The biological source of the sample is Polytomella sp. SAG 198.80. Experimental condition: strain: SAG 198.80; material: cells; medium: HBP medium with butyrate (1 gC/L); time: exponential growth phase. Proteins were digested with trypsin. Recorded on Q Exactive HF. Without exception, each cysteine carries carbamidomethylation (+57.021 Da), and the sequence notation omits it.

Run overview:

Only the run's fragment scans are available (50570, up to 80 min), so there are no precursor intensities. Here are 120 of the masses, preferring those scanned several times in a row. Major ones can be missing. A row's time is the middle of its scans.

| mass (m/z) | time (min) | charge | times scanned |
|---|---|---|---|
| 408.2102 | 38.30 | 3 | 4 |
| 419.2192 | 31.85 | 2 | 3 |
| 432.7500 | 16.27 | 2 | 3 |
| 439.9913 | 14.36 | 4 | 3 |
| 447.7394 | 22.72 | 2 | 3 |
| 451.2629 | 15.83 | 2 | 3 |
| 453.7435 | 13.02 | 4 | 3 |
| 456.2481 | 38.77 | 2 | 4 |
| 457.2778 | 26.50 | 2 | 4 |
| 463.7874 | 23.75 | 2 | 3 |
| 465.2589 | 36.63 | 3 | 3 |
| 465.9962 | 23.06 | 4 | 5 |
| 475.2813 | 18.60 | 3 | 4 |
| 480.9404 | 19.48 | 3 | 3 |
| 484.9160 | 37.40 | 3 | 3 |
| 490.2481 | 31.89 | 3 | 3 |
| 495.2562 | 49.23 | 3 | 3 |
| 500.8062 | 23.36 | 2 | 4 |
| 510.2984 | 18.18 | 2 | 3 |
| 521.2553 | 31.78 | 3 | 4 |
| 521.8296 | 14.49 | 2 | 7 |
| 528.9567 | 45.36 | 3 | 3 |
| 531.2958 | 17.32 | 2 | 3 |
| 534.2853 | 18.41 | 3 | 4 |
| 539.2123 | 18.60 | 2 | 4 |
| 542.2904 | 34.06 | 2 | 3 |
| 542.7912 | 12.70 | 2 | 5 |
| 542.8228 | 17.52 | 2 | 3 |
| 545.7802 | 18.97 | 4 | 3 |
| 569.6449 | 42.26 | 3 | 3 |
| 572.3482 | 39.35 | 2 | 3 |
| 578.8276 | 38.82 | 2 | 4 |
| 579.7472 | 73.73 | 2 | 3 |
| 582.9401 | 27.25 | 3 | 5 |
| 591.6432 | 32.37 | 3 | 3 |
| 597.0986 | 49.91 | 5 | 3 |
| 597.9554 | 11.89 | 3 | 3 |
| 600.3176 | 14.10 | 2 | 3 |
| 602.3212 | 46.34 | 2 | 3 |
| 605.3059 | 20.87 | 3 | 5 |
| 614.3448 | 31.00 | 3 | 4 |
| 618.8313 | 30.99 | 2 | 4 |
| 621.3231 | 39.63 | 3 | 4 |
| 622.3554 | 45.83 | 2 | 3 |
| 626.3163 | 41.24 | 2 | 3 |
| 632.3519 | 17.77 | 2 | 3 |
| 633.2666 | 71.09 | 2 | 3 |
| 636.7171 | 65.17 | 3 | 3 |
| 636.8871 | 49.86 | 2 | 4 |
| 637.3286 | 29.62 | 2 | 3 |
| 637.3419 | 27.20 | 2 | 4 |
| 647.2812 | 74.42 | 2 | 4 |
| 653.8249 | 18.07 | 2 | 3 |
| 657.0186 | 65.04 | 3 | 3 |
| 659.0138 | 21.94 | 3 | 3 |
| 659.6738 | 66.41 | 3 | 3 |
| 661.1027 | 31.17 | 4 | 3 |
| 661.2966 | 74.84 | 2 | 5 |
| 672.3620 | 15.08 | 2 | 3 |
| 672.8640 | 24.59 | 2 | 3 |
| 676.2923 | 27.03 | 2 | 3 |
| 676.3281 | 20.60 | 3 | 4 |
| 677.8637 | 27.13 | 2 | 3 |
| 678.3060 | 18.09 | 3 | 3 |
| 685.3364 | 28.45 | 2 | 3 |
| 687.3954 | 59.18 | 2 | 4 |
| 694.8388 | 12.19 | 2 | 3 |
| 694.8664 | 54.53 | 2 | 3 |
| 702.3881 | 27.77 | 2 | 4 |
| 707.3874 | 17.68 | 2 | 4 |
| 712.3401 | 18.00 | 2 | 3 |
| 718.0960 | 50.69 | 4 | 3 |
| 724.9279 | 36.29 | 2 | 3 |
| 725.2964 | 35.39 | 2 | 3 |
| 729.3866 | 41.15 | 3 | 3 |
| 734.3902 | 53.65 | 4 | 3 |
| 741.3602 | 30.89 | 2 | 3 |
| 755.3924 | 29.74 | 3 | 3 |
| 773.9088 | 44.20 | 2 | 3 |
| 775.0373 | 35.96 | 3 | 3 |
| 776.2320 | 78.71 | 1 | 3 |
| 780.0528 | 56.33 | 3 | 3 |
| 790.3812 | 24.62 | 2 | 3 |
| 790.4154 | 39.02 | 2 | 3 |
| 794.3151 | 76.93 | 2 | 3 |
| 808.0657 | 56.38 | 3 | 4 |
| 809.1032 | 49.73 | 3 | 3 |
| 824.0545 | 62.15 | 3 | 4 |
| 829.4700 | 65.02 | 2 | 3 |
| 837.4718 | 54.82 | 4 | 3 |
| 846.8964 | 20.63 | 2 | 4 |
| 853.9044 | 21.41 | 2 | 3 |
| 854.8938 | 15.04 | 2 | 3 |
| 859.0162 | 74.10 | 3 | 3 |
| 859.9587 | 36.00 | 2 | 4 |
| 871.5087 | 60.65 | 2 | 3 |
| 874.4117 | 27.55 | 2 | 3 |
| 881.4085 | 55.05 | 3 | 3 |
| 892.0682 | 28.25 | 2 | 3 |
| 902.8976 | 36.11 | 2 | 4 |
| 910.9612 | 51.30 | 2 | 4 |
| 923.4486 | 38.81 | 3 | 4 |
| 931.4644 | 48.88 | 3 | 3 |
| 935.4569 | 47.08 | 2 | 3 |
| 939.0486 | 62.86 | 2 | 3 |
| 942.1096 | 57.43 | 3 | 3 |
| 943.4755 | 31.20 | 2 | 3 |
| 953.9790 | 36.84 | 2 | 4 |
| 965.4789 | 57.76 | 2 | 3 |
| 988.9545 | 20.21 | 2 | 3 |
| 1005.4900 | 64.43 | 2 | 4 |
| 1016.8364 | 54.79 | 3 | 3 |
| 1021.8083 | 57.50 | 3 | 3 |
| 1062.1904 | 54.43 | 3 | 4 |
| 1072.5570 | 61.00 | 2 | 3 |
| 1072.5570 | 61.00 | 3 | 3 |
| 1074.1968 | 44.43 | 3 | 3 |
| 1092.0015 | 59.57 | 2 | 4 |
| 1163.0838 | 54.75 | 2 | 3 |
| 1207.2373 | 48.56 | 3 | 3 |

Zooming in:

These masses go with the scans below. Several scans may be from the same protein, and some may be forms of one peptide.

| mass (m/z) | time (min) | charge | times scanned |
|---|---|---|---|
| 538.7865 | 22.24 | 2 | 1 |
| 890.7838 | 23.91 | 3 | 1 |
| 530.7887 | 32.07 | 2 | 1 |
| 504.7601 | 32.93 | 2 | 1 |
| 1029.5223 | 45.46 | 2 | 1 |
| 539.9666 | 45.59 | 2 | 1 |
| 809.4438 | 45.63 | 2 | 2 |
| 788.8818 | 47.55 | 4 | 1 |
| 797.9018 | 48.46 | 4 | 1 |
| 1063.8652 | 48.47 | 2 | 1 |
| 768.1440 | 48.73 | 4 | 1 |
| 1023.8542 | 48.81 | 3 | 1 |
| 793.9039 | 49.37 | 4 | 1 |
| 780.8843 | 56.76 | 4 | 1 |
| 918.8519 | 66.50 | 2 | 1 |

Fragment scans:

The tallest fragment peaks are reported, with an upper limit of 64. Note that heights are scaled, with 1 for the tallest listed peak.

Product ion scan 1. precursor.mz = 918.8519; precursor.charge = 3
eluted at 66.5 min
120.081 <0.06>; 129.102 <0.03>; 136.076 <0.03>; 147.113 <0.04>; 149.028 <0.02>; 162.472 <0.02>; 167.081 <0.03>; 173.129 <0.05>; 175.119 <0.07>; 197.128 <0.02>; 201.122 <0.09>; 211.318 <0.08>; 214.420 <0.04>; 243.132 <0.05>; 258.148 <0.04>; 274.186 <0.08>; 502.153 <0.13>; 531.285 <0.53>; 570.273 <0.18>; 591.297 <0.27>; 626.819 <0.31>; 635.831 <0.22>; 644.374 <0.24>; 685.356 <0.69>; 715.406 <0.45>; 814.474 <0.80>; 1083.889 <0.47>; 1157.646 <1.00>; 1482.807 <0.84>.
Leading candidate: ITGSLHM[+15.9949]TIQTAVLIETLVALGAEVR as its M+2 isotope - very likely, 90%
Protein: Adenosylhomocysteinase (PPAR00522_LOCUS1099, A0A7S0UR49, Polytomella parva)
Annotation:
internal SL-CO 173.129
y1 175.119
b2-H2O 197.128
internal SL 201.122
internal IE 243.132
y2 274.186
y5 531.285
b11-H2O++ 591.297
b12-H2O++ 626.819
y6 644.374
b13++ 685.356
y7 715.406
y8 814.474
y11 1157.646

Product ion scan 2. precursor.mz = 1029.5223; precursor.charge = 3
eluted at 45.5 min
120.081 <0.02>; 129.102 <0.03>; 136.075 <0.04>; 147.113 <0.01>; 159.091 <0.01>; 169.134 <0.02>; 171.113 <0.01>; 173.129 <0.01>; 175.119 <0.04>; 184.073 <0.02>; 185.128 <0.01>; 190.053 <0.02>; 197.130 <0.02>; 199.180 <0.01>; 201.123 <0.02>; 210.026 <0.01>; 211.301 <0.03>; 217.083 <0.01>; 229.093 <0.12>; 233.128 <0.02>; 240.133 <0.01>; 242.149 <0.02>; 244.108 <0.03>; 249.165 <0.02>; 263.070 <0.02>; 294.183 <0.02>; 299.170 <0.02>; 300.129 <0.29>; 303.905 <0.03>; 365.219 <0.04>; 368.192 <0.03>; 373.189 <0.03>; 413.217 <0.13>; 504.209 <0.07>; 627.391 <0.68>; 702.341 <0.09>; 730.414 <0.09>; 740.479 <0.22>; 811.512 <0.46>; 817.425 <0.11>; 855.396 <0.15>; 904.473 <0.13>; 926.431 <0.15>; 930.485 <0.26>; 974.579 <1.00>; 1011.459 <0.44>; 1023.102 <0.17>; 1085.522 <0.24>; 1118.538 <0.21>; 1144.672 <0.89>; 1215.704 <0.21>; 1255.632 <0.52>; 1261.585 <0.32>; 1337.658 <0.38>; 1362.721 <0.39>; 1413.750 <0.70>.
Leading candidate: NNAIVGNIGHFDN[+0.9840]EIDM[+15.9949]AGLYAIPNIKR - toss-up, 45% / NNAIVGN[+0.9840]IGHFDNEIDM[+15.9949]AGLYAIPNIKR - long shot, 25% / NNAIVGNIGHFDNEIDM[+15.9949]AGLYAIPNIKR as its M+1 isotope - long shot, 20%
Deamidation and a 13C precursor both add about 1 Da.
Protein: Adenosylhomocysteinase (PPAR00522_LOCUS1099, A0A7S0UR49, Polytomella parva)
Annotation, assuming the first:
immonium F 120.081
immonium Y 136.075
internal IG 171.113
y1 175.119
internal AI 185.128
b2 229.093
internal AGL 242.149
internal DM[+15.9949] 263.070
internal NAI 299.170
b3 300.129
b4 413.217
y5 627.391
y6 740.479
y7 811.512
y8 974.579
y10 1144.672
y11 1215.704
y24++ 1337.658

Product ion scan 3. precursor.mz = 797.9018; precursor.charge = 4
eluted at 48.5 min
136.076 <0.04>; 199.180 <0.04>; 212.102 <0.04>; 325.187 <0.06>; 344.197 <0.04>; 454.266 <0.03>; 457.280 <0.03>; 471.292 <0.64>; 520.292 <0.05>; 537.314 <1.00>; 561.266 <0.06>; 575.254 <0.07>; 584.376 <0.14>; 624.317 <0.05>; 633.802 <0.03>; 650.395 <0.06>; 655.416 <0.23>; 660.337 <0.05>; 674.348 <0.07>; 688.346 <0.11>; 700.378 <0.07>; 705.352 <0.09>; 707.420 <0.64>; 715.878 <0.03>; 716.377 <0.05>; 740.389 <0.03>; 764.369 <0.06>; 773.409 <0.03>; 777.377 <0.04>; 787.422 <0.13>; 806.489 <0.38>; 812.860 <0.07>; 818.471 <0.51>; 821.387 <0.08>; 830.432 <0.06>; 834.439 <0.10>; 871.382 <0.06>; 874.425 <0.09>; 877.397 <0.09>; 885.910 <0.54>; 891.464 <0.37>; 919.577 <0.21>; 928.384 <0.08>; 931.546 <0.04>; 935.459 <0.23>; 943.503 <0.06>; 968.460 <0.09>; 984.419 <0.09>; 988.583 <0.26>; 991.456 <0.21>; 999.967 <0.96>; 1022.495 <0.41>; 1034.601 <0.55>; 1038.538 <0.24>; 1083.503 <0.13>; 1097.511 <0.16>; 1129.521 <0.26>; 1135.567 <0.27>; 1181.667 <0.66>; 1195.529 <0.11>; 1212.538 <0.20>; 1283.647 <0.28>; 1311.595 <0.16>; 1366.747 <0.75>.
Leading candidate: M[+15.9949]KNNAIVGNIGHFDNEIDMAGLYAIPNIK - very likely, 90%
Protein: Adenosylhomocysteinase (PPAR00522_LOCUS1099, A0A7S0UR49, Polytomella parva)
Annotation:
immonium Y 136.076
internal IPN 325.187
y4-NH3 454.266
y4 471.292
b5 575.254
y5 584.376
b12-H2O++ 624.317
y6 655.416
b6 688.346
b14++ 764.369
b7 787.422
y7 818.471
b15++ 821.387
b16-NH3++ 877.397
b16++ 885.910
y8 931.546
y9 988.583
b18-NH3++ 991.456
b18++ 999.967
y18-NH3++ 1022.495
b21++ 1129.521

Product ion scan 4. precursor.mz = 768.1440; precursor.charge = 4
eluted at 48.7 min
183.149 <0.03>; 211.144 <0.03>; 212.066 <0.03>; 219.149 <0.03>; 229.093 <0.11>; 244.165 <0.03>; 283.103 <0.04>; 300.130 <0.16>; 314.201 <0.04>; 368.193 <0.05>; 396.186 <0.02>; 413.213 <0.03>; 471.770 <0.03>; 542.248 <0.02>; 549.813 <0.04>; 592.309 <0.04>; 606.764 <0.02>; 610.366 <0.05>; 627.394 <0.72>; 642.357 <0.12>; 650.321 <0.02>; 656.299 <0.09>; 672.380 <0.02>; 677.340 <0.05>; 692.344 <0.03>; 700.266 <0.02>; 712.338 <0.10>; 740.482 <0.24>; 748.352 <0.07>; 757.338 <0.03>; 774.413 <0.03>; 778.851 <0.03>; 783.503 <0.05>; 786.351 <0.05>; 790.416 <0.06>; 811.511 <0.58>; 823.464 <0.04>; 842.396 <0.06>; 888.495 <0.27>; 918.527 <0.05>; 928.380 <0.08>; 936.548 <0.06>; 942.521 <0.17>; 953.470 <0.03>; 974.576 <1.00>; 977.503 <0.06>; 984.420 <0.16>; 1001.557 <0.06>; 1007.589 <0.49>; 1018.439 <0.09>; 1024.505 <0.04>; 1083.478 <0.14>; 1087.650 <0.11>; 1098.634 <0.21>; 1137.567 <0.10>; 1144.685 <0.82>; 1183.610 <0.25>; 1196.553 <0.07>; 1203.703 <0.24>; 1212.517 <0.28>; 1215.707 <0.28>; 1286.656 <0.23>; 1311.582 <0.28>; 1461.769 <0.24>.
Leading candidate: NNAIVGNIGHFDNEIDMAGLYAIPNIKR - very likely, 90%
Protein: Adenosylhomocysteinase (PPAR00522_LOCUS1099, A0A7S0UR49, Polytomella parva)
Annotation:
internal IP-CO 183.149
internal IP 211.144
b2-NH3 212.066
b2 229.093
b3-NH3 283.103
b3 300.130
y5++ 314.201
b4-NH3 396.186
b4 413.213
y5-NH3 610.366
y5 627.394
y6 740.482
b14++ 748.352
y7 811.511
y8 974.576
y9 1087.650
b11 1137.567
y10 1144.685
y11 1215.707
y13 1461.769

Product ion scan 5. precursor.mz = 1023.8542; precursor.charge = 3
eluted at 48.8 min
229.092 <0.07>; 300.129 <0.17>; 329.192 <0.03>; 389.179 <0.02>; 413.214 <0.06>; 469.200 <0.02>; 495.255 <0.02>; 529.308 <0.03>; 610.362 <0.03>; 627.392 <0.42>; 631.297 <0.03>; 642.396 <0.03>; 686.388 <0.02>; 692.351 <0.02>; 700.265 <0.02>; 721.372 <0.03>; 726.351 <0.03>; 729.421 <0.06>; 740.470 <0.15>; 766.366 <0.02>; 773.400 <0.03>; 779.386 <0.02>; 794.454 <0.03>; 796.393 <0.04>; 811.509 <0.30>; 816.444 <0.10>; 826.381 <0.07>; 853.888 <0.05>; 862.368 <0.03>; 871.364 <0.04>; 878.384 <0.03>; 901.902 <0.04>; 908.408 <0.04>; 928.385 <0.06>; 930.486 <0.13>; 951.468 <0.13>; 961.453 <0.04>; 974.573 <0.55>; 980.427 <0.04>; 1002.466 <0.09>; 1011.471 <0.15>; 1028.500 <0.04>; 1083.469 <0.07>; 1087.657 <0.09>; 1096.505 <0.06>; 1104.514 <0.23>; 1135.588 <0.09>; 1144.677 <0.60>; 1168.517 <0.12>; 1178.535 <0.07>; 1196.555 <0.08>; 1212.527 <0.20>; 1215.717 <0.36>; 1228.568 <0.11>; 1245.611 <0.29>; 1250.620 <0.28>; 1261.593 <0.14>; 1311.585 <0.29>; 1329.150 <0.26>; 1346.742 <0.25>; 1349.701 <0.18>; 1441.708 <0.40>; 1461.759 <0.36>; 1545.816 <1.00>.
Same neutral mass as scan 4, at another charge and at about the same time. Shared peaks include that scan's b4, y5, y6, y7, y8, y9, y10 and y11.
Leading candidate: NNAIVGNIGHFDNEIDMAGLYAIPNIKR - very likely, 90%
Protein: Adenosylhomocysteinase (PPAR00522_LOCUS1099, A0A7S0UR49, Polytomella parva)
Annotation:
b2 229.092
b3 300.129
b4 413.214
b5-NH3 495.255
y5-NH3 610.362
y5 627.392
y6 740.470
y7 811.509
b16-NH3++ 853.888
y8 974.573
y9 1087.657
y10 1144.677
y11 1215.717
b24-H2O++ 1261.593
y12 1346.742

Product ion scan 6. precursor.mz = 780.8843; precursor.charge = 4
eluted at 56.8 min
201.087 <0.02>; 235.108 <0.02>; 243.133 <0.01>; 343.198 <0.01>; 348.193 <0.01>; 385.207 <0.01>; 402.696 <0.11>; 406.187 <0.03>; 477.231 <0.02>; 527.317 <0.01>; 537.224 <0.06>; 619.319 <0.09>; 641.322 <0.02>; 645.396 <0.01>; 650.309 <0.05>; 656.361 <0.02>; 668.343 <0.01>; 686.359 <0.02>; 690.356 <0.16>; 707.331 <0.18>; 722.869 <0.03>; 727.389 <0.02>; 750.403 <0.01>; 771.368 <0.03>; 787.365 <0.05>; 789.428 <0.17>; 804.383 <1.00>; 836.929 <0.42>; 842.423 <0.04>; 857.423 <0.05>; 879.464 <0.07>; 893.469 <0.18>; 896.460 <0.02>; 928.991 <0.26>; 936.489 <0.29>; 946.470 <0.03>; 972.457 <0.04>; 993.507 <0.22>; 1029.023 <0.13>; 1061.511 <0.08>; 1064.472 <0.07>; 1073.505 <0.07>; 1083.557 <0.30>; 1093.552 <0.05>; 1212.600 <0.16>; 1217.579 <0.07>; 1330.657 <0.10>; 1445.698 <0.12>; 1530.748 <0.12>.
Leading candidate: VKDIAEADFGRLELDLAEAEMPGLMACR - near certain, 99%
Protein: Adenosylhomocysteinase (PPAR00522_LOCUS1099, A0A7S0UR49, Polytomella parva)
Annotation:
internal AE 201.087
internal LE 243.133
b3 343.198
internal IAEA 385.207
y7++ 402.696
y3 406.187
b5 527.317
y4 537.224
y5 650.309
b6 656.361
b19+++ 686.359
y6 707.331
b13++ 722.869
b7 727.389
y7-NH3 787.365
y7 804.383
b15++ 836.929
b8 842.423
b16++ 893.469
b17++ 928.991
b9-NH3 972.457
b18++ 993.507
b19++ 1029.023
y9 1064.472
b20++ 1093.552

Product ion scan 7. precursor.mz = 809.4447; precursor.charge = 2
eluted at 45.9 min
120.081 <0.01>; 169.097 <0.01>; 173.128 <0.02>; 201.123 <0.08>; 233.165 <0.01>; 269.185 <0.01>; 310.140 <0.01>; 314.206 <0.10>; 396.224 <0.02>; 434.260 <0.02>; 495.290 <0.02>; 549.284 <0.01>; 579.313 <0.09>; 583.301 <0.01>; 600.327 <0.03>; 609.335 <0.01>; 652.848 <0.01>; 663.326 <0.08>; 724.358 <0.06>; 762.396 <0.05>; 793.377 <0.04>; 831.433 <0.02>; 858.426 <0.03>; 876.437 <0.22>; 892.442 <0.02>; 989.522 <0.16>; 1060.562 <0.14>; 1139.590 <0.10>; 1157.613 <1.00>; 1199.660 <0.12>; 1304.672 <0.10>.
Leading candidate: SLLFPAINVNDSVTK - near certain, 99%
Protein: Adenosylhomocysteinase (PPAR00522_LOCUS1099, A0A7S0UR49, Polytomella parva)
Annotation:
immonium F 120.081
internal PA 169.097
a2 173.128
b2 201.123
b3 314.206
internal PAIN 396.224
y4 434.260
internal PAINV 495.290
y5 549.284
y11++ 579.313
internal PAINVN 609.335
y12++ 652.848
y6 663.326
y7 762.396
y8-H2O 858.426
y8 876.437
y9 989.522
y10 1060.562
y11-H2O 1139.590
y11 1157.613
y12 1304.672

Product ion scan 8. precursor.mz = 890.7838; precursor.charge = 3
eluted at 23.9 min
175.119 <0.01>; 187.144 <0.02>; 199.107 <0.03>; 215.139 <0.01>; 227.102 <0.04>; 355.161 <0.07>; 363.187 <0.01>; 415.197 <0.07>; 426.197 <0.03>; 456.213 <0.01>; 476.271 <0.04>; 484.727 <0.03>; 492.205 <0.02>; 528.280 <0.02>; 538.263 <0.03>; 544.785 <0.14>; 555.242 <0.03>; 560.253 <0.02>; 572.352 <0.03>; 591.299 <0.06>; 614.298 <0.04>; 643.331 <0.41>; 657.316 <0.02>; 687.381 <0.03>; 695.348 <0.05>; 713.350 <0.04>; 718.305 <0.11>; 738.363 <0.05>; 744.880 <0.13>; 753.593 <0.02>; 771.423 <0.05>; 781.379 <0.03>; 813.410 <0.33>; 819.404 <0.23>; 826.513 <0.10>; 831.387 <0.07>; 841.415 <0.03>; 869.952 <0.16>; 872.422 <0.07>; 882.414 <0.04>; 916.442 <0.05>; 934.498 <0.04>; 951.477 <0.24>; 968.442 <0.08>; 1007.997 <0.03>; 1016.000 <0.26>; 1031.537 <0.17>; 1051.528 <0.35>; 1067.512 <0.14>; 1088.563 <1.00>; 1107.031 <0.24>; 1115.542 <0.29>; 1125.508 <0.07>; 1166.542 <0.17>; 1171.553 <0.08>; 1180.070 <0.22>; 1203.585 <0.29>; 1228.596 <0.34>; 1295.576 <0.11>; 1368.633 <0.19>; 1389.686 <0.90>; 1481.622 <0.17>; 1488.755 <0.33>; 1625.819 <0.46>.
Leading candidate: LTPEQAEYIHVSVDGPYKPAHYR - near certain, 99%
Protein: Adenosylhomocysteinase (PPAR00522_LOCUS1099, A0A7S0UR49, Polytomella parva)
Annotation:
y1 175.119
a2 187.144
internal TP 199.107
b2 215.139
internal PE 227.102
internal PEQ 355.161
internal PEQA 426.197
internal QAEY 492.205
y9++ 544.785
internal PEQAE 555.242
y5 643.331
y12++ 695.348
internal PEQAEY 718.305
y13++ 744.880
y6 771.423
y14++ 813.410
y21+++ 819.404
y15++ 869.952
y7 934.498
y16++ 951.477
y17++ 1016.000
y8 1031.537
y18++ 1051.528
y9 1088.563
y19-NH3++ 1107.031
y19++ 1115.542
y20-NH3++ 1171.553
y20++ 1180.070
y10 1203.585
y21++ 1228.596
y12 1389.686
y13 1488.755
y14 1625.819

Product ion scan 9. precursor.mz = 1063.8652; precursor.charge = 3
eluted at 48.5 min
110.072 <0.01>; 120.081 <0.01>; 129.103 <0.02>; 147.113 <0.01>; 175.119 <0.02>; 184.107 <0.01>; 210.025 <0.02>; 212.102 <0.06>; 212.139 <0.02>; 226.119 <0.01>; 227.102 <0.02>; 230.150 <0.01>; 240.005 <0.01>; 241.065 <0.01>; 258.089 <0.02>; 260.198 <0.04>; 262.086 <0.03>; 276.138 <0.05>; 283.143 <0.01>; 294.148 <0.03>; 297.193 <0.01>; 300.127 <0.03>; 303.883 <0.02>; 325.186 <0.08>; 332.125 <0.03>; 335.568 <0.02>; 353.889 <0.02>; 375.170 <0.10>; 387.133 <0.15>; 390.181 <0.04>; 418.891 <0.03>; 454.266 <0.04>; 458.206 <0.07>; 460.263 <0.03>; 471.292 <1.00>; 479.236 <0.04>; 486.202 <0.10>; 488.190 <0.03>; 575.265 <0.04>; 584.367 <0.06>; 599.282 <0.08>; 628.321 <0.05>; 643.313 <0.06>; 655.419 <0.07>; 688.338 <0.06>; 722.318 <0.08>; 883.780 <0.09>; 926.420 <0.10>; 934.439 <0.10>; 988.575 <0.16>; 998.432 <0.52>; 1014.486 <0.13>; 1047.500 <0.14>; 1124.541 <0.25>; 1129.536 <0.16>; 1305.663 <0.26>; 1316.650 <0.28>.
Leading candidate: M[+15.9949]KNNAIVGNIGHFDNEIDMAGLYAIPNIK as its M+1 isotope - likely, 75% / M[+15.9949]KNNAIVGNIGHFDN[+0.9840]EIDMAGLYAIPNIK - long shot, 10% / another sequence or form - long shot, 15%
Deamidation and a 13C precursor both add about 1 Da.
Protein: Adenosylhomocysteinase (PPAR00522_LOCUS1099, A0A7S0UR49, Polytomella parva)
Annotation, assuming the first:
immonium H 110.072
immonium F 120.081
y1-H2O 129.103
y1 147.113
internal PN-CO 184.107
internal PN 212.102
b2-CH4SO 212.139
y2 260.198
b2 276.138
internal IPN 325.186
b3 390.181
y4-NH3 454.266
y4 471.292
b5 575.265
y5 584.367
y6 655.419
b6 688.338
y9 988.575
b21++ 1129.536
y12 1305.663

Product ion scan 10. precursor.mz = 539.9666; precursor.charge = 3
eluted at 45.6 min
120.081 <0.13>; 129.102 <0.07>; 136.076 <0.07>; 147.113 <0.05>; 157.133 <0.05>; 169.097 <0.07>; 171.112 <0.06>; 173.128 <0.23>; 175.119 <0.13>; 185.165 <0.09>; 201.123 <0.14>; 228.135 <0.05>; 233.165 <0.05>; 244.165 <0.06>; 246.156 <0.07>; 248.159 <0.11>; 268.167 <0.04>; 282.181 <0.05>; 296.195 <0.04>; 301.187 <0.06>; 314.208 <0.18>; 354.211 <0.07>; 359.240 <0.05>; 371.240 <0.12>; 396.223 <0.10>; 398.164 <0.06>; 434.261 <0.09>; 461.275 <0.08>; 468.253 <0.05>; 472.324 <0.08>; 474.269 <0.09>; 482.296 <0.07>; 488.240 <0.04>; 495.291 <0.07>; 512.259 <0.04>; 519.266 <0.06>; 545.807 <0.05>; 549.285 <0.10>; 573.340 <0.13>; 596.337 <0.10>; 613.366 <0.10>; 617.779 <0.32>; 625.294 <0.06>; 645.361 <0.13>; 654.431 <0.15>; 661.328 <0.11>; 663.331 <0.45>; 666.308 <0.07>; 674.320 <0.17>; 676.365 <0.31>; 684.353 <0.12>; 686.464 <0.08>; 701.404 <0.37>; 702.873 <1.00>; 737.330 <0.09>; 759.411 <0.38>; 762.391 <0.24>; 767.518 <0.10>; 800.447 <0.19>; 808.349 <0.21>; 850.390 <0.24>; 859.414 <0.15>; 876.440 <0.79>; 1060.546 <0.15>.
The same neutral mass as scan 7, at another charge and at about the same time. The peaks in common include scan 7's b2, b3, y4, y5, y6, y7, y8 and y10.
Leading candidate: SLLFPAINVNDSVTK - near certain, 99%
Protein: Adenosylhomocysteinase (PPAR00522_LOCUS1099, A0A7S0UR49, Polytomella parva)
Annotation:
immonium F 120.081
y1-H2O 129.102
y1 147.113
a2 173.128
b2 201.123
y2 248.159
internal PAI 282.181
b3-H2O 296.195
b3 314.208
internal PAIN 396.223
y4 434.261
b4 461.275
internal PAINV 495.291
y5 549.285
y6 663.331
y7 762.391
y8-NH3 859.414
y8 876.440
y10 1060.546

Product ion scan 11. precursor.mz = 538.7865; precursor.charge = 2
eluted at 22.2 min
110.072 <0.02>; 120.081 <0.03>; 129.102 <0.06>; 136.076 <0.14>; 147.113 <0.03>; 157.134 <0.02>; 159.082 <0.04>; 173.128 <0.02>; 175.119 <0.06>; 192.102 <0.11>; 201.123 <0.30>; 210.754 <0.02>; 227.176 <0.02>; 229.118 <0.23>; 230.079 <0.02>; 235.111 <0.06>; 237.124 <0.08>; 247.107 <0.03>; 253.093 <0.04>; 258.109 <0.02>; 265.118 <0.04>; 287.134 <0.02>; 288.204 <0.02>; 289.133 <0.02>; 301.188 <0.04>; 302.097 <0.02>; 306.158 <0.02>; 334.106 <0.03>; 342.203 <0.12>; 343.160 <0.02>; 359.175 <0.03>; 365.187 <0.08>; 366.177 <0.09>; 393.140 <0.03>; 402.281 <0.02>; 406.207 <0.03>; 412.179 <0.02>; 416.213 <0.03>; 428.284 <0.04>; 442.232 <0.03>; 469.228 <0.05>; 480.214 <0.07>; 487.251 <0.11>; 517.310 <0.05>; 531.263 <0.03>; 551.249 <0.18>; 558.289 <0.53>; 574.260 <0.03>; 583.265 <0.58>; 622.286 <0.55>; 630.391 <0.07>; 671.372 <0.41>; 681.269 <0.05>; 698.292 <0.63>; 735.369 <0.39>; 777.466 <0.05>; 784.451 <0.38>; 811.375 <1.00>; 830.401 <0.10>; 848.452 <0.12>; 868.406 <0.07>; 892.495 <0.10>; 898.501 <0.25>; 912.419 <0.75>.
Leading candidate: DILLAADM[+15.9949]AK - near certain, 99%
Protein: Adenosylhomocysteinase (PPAR00522_LOCUS1099, A0A7S0UR49, Polytomella parva)
Annotation:
y1-H2O 129.102
y1 147.113
a2 201.123
b2 229.118
internal AAD 258.109
y3-CH4SO 301.188
internal ADM[+15.9949] 334.106
b3 342.203
y3 365.187
y4-CH4SO 416.213
y4 480.214
y5-CH4SO 487.251
y5 551.249
y6-CH4SO 558.289
y6 622.286
y7-CH4SO 671.372
y7 735.369
y8-CH4SO 784.451
y8 848.452
Probably co-isolated: YTLDNYMR/2 at m/z 538.25, with y1 175.119, b2 265.118, y2 306.158, y4 583.265, y5 698.292, y6 811.375, y7 912.419

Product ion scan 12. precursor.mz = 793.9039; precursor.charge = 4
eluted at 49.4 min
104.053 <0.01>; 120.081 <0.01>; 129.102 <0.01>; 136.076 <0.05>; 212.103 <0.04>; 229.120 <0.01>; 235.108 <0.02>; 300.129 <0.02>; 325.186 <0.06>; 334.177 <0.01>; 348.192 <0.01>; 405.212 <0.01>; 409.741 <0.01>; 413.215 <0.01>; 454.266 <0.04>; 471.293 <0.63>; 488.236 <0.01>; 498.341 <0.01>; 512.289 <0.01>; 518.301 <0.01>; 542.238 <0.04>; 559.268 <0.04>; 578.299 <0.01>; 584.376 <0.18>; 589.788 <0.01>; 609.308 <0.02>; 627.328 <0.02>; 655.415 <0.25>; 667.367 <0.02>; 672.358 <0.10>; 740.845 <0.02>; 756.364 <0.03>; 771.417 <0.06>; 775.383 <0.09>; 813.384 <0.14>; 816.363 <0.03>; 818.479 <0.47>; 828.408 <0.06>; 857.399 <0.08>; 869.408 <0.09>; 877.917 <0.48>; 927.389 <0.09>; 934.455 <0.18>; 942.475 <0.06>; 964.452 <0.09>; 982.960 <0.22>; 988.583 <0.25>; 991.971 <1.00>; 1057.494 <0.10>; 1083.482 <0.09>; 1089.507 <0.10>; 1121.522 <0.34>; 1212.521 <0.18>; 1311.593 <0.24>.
Compared with scan 3, this peptide measures about 15.99 Da lighter. Shared peaks include that scan's y4, y5, y6, y7 and y9. Shifted by that mass, divided by the ion's charge: that scan's b5 to 559.268, b6 to 672.358, b7 to 771.417, b14++ to 756.364, b15++ to 813.384.
Leading candidate: MKNNAIVGNIGHFDNEIDMAGLYAIPNIK - near certain, 99%
Protein: Adenosylhomocysteinase (PPAR00522_LOCUS1099, A0A7S0UR49, Polytomella parva)
Annotation:
immonium M 104.053
immonium F 120.081
y1-H2O 129.102
immonium Y 136.076
internal PN 212.103
internal ID 229.120
internal YA 235.108
internal NNA 300.129
internal IPN 325.186
internal GLY 334.177
internal LYA 348.192
internal AGLY 405.212
y7++ 409.741
internal NNAI 413.215
y4-NH3 454.266
y4 471.293
b4 488.236
b5-NH3 542.238
b5 559.268
y5 584.376
y6 655.415
b6 672.358
b14++ 756.364
b7 771.417
b15++ 813.384
y7 818.479
b16-NH3++ 869.408
b16++ 877.917
b17++ 934.455
b9 942.475
b18-H2O++ 982.960
y9 988.583
b18++ 991.971
b19++ 1057.494
b21++ 1121.522

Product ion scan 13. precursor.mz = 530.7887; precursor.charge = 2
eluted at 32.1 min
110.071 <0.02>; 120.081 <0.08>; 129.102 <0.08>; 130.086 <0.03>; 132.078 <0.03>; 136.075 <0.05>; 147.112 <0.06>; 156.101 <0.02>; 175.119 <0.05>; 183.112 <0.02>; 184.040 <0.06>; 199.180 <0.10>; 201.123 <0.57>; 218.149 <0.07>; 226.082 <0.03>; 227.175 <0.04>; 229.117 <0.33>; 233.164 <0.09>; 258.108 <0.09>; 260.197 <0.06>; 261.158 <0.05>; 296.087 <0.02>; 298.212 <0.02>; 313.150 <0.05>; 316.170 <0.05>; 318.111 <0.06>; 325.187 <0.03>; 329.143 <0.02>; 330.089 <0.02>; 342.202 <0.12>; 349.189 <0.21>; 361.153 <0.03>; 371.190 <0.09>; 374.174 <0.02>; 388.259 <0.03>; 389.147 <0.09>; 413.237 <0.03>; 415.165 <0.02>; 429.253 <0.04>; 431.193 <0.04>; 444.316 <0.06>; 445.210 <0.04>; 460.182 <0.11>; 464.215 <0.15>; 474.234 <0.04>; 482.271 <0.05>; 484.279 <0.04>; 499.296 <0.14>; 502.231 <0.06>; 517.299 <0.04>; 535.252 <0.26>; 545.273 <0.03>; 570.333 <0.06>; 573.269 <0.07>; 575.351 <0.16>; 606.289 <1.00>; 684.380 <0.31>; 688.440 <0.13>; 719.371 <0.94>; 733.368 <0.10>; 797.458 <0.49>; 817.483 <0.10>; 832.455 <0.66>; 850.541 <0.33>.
Relative to scan 11, this peptide measures about 16.00 Da lighter. The peaks in common include that scan's b2, b3 and y1. Shifted by that mass: scan 11's y3 to 349.189, y4 to 464.215, y5 to 535.252, y6 to 606.289, y7 to 719.371.
Leading candidate: DILLAADMAK - near certain, 99%
Protein: Adenosylhomocysteinase (PPAR00522_LOCUS1099, A0A7S0UR49, Polytomella parva)
Annotation:
y1-H2O 129.102
y1-NH3 130.086
y1 147.112
internal IL-CO 199.180
a2 201.123
y2 218.149
internal IL 227.175
b2 229.117
internal AAD 258.108
internal LLA 298.212
internal ADM 318.111
b3 342.202
y3 349.189
internal LAAD 371.190
internal AADM 389.147
y4 464.215
y5 535.252
y6 606.289
y7 719.371
y8 832.455

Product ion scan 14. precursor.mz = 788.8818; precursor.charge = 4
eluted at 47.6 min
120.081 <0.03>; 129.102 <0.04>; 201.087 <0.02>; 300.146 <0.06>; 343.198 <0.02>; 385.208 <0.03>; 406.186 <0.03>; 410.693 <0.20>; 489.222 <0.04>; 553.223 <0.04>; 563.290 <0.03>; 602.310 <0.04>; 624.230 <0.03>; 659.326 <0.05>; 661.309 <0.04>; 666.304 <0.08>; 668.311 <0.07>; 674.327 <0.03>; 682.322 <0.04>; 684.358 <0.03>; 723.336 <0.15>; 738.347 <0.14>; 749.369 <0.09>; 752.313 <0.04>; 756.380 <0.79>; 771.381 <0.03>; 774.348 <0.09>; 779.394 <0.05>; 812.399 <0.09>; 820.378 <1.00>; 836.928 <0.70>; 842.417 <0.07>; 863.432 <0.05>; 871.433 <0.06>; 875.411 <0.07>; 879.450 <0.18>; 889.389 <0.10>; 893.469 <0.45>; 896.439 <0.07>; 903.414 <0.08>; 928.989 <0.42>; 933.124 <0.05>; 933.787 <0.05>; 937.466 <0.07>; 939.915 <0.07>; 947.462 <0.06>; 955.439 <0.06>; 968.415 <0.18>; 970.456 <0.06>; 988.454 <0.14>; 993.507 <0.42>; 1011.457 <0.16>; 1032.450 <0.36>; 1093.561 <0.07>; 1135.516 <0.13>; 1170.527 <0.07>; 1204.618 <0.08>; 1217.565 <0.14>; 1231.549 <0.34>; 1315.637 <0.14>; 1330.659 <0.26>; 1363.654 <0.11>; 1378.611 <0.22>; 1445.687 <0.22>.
Relative to scan 6, the neutral mass is about 31.99 Da heavier. The peaks in common include scan 6's b3, b8, b15++, b16++, b17++, b18++, b20++ and y3.
Leading candidate: VKDIAEADFGRLELDLAEAEM[+15.9949]PGLM[+15.9949]ACR - very likely, 90%
Protein: Adenosylhomocysteinase (PPAR00522_LOCUS1099, A0A7S0UR49, Polytomella parva)
Annotation:
immonium F 120.081
internal AE 201.087
b3 343.198
internal IAEA 385.208
y3 406.186
y7++ 410.693
y4-CH4SO 489.222
y4 553.223
y5-CH4SO 602.310
y6-CH4SO 659.326
y5 666.304
y7-CH4SO 756.380
y7 820.378
b15++ 836.928
b8 842.417
b16++ 893.469
y8-CH4SO 903.414
b17++ 928.989
b18++ 993.507
y9-CH4SO 1032.450
b20++ 1093.561

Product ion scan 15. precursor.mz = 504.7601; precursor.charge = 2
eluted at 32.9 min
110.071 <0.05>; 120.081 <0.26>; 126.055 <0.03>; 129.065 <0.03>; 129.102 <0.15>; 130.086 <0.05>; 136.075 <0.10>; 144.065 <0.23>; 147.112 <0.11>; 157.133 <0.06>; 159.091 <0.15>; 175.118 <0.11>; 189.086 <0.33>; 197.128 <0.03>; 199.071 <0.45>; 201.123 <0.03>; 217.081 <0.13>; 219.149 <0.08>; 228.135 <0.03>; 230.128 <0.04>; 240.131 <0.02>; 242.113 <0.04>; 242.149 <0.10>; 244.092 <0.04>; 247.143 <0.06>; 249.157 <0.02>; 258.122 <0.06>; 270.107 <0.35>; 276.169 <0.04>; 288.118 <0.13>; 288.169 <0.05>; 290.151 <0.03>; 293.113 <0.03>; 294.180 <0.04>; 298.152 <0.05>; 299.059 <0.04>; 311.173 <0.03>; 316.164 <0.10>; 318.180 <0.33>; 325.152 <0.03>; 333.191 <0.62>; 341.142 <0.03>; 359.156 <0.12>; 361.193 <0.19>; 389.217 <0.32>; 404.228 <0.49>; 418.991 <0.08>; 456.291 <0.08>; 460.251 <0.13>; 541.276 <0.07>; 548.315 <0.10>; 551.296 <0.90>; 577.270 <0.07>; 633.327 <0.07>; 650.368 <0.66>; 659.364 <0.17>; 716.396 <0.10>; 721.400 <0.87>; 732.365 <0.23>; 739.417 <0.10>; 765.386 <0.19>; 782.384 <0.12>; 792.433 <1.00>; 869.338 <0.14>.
Leading candidate: DTAAVFAWK - near certain, 99%
Protein: Adenosylhomocysteinase (PPAR00522_LOCUS1099, A0A7S0UR49, Polytomella parva)
Annotation:
immonium F 120.081
y1-H2O 129.102
y1-NH3 130.086
y1 147.112
immonium W 159.091
a2 189.086
b2-H2O 199.071
b2 217.081
internal VF-CO 219.149
internal AW-CO 230.128
internal AAV 242.149
internal VF 247.143
internal AW 258.122
b3-H2O 270.107
b3 288.118
y2-NH3 316.164
internal AVF 318.180
y2 333.191
b4-H2O 341.142
b4 359.156
internal AAVF 389.217
y3 404.228
y4 551.296
y5 650.368
y6 721.400
y7 792.433

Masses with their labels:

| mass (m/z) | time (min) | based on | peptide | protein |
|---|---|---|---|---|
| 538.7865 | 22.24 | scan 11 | DILLAADM[+15.9949]AK | Adenosylhomocysteinase (A0A7S0UR49) |
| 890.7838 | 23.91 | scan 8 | LTPEQAEYIHVSVDGPYKPAHYR | Adenosylhomocysteinase (A0A7S0UR49) |
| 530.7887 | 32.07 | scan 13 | DILLAADMAK | Adenosylhomocysteinase (A0A7S0UR49) |
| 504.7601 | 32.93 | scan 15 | DTAAVFAWK | Adenosylhomocysteinase (A0A7S0UR49) |
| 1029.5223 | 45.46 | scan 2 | NNAIVGNIGHFDN[+0.9840]EIDM[+15.9949]AGLYAIPNIKR (uncertain) | Adenosylhomocysteinase (A0A7S0UR49) |
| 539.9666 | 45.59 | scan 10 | SLLFPAINVNDSVTK | Adenosylhomocysteinase (A0A7S0UR49) |
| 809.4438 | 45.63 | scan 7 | SLLFPAINVNDSVTK | Adenosylhomocysteinase (A0A7S0UR49) |
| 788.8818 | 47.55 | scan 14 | VKDIAEADFGRLELDLAEAEM[+15.9949]PGLM[+15.9949]ACR | Adenosylhomocysteinase (A0A7S0UR49) |
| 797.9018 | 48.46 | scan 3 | M[+15.9949]KNNAIVGNIGHFDNEIDMAGLYAIPNIK | Adenosylhomocysteinase (A0A7S0UR49) |
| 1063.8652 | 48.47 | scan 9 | M[+15.9949]KNNAIVGNIGHFDNEIDMAGLYAIPNIK as its M+1 isotope (uncertain) | Adenosylhomocysteinase (A0A7S0UR49) |
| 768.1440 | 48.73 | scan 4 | NNAIVGNIGHFDNEIDMAGLYAIPNIKR | Adenosylhomocysteinase (A0A7S0UR49) |
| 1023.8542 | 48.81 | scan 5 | NNAIVGNIGHFDNEIDMAGLYAIPNIKR | Adenosylhomocysteinase (A0A7S0UR49) |
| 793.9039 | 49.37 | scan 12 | MKNNAIVGNIGHFDNEIDMAGLYAIPNIK | Adenosylhomocysteinase (A0A7S0UR49) |
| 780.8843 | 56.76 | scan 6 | VKDIAEADFGRLELDLAEAEMPGLMACR | Adenosylhomocysteinase (A0A7S0UR49) |
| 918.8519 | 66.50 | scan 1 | ITGSLHM[+15.9949]TIQTAVLIETLVALGAEVR as its M+2 isotope | Adenosylhomocysteinase (A0A7S0UR49) |

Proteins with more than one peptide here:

- Scans 1, 2, 3, 4, 5, 6, 7, 8, 9, 10, 11, 12, 13, 14 and 15: 8 peptides of Adenosylhomocysteinase (PPAR00522_LOCUS1099, A0A7S0UR49, Polytomella parva). These scans cover residues 16-43, 57-82, 102-110, 221-235, 329-368 and 461-483 of its 484 residues.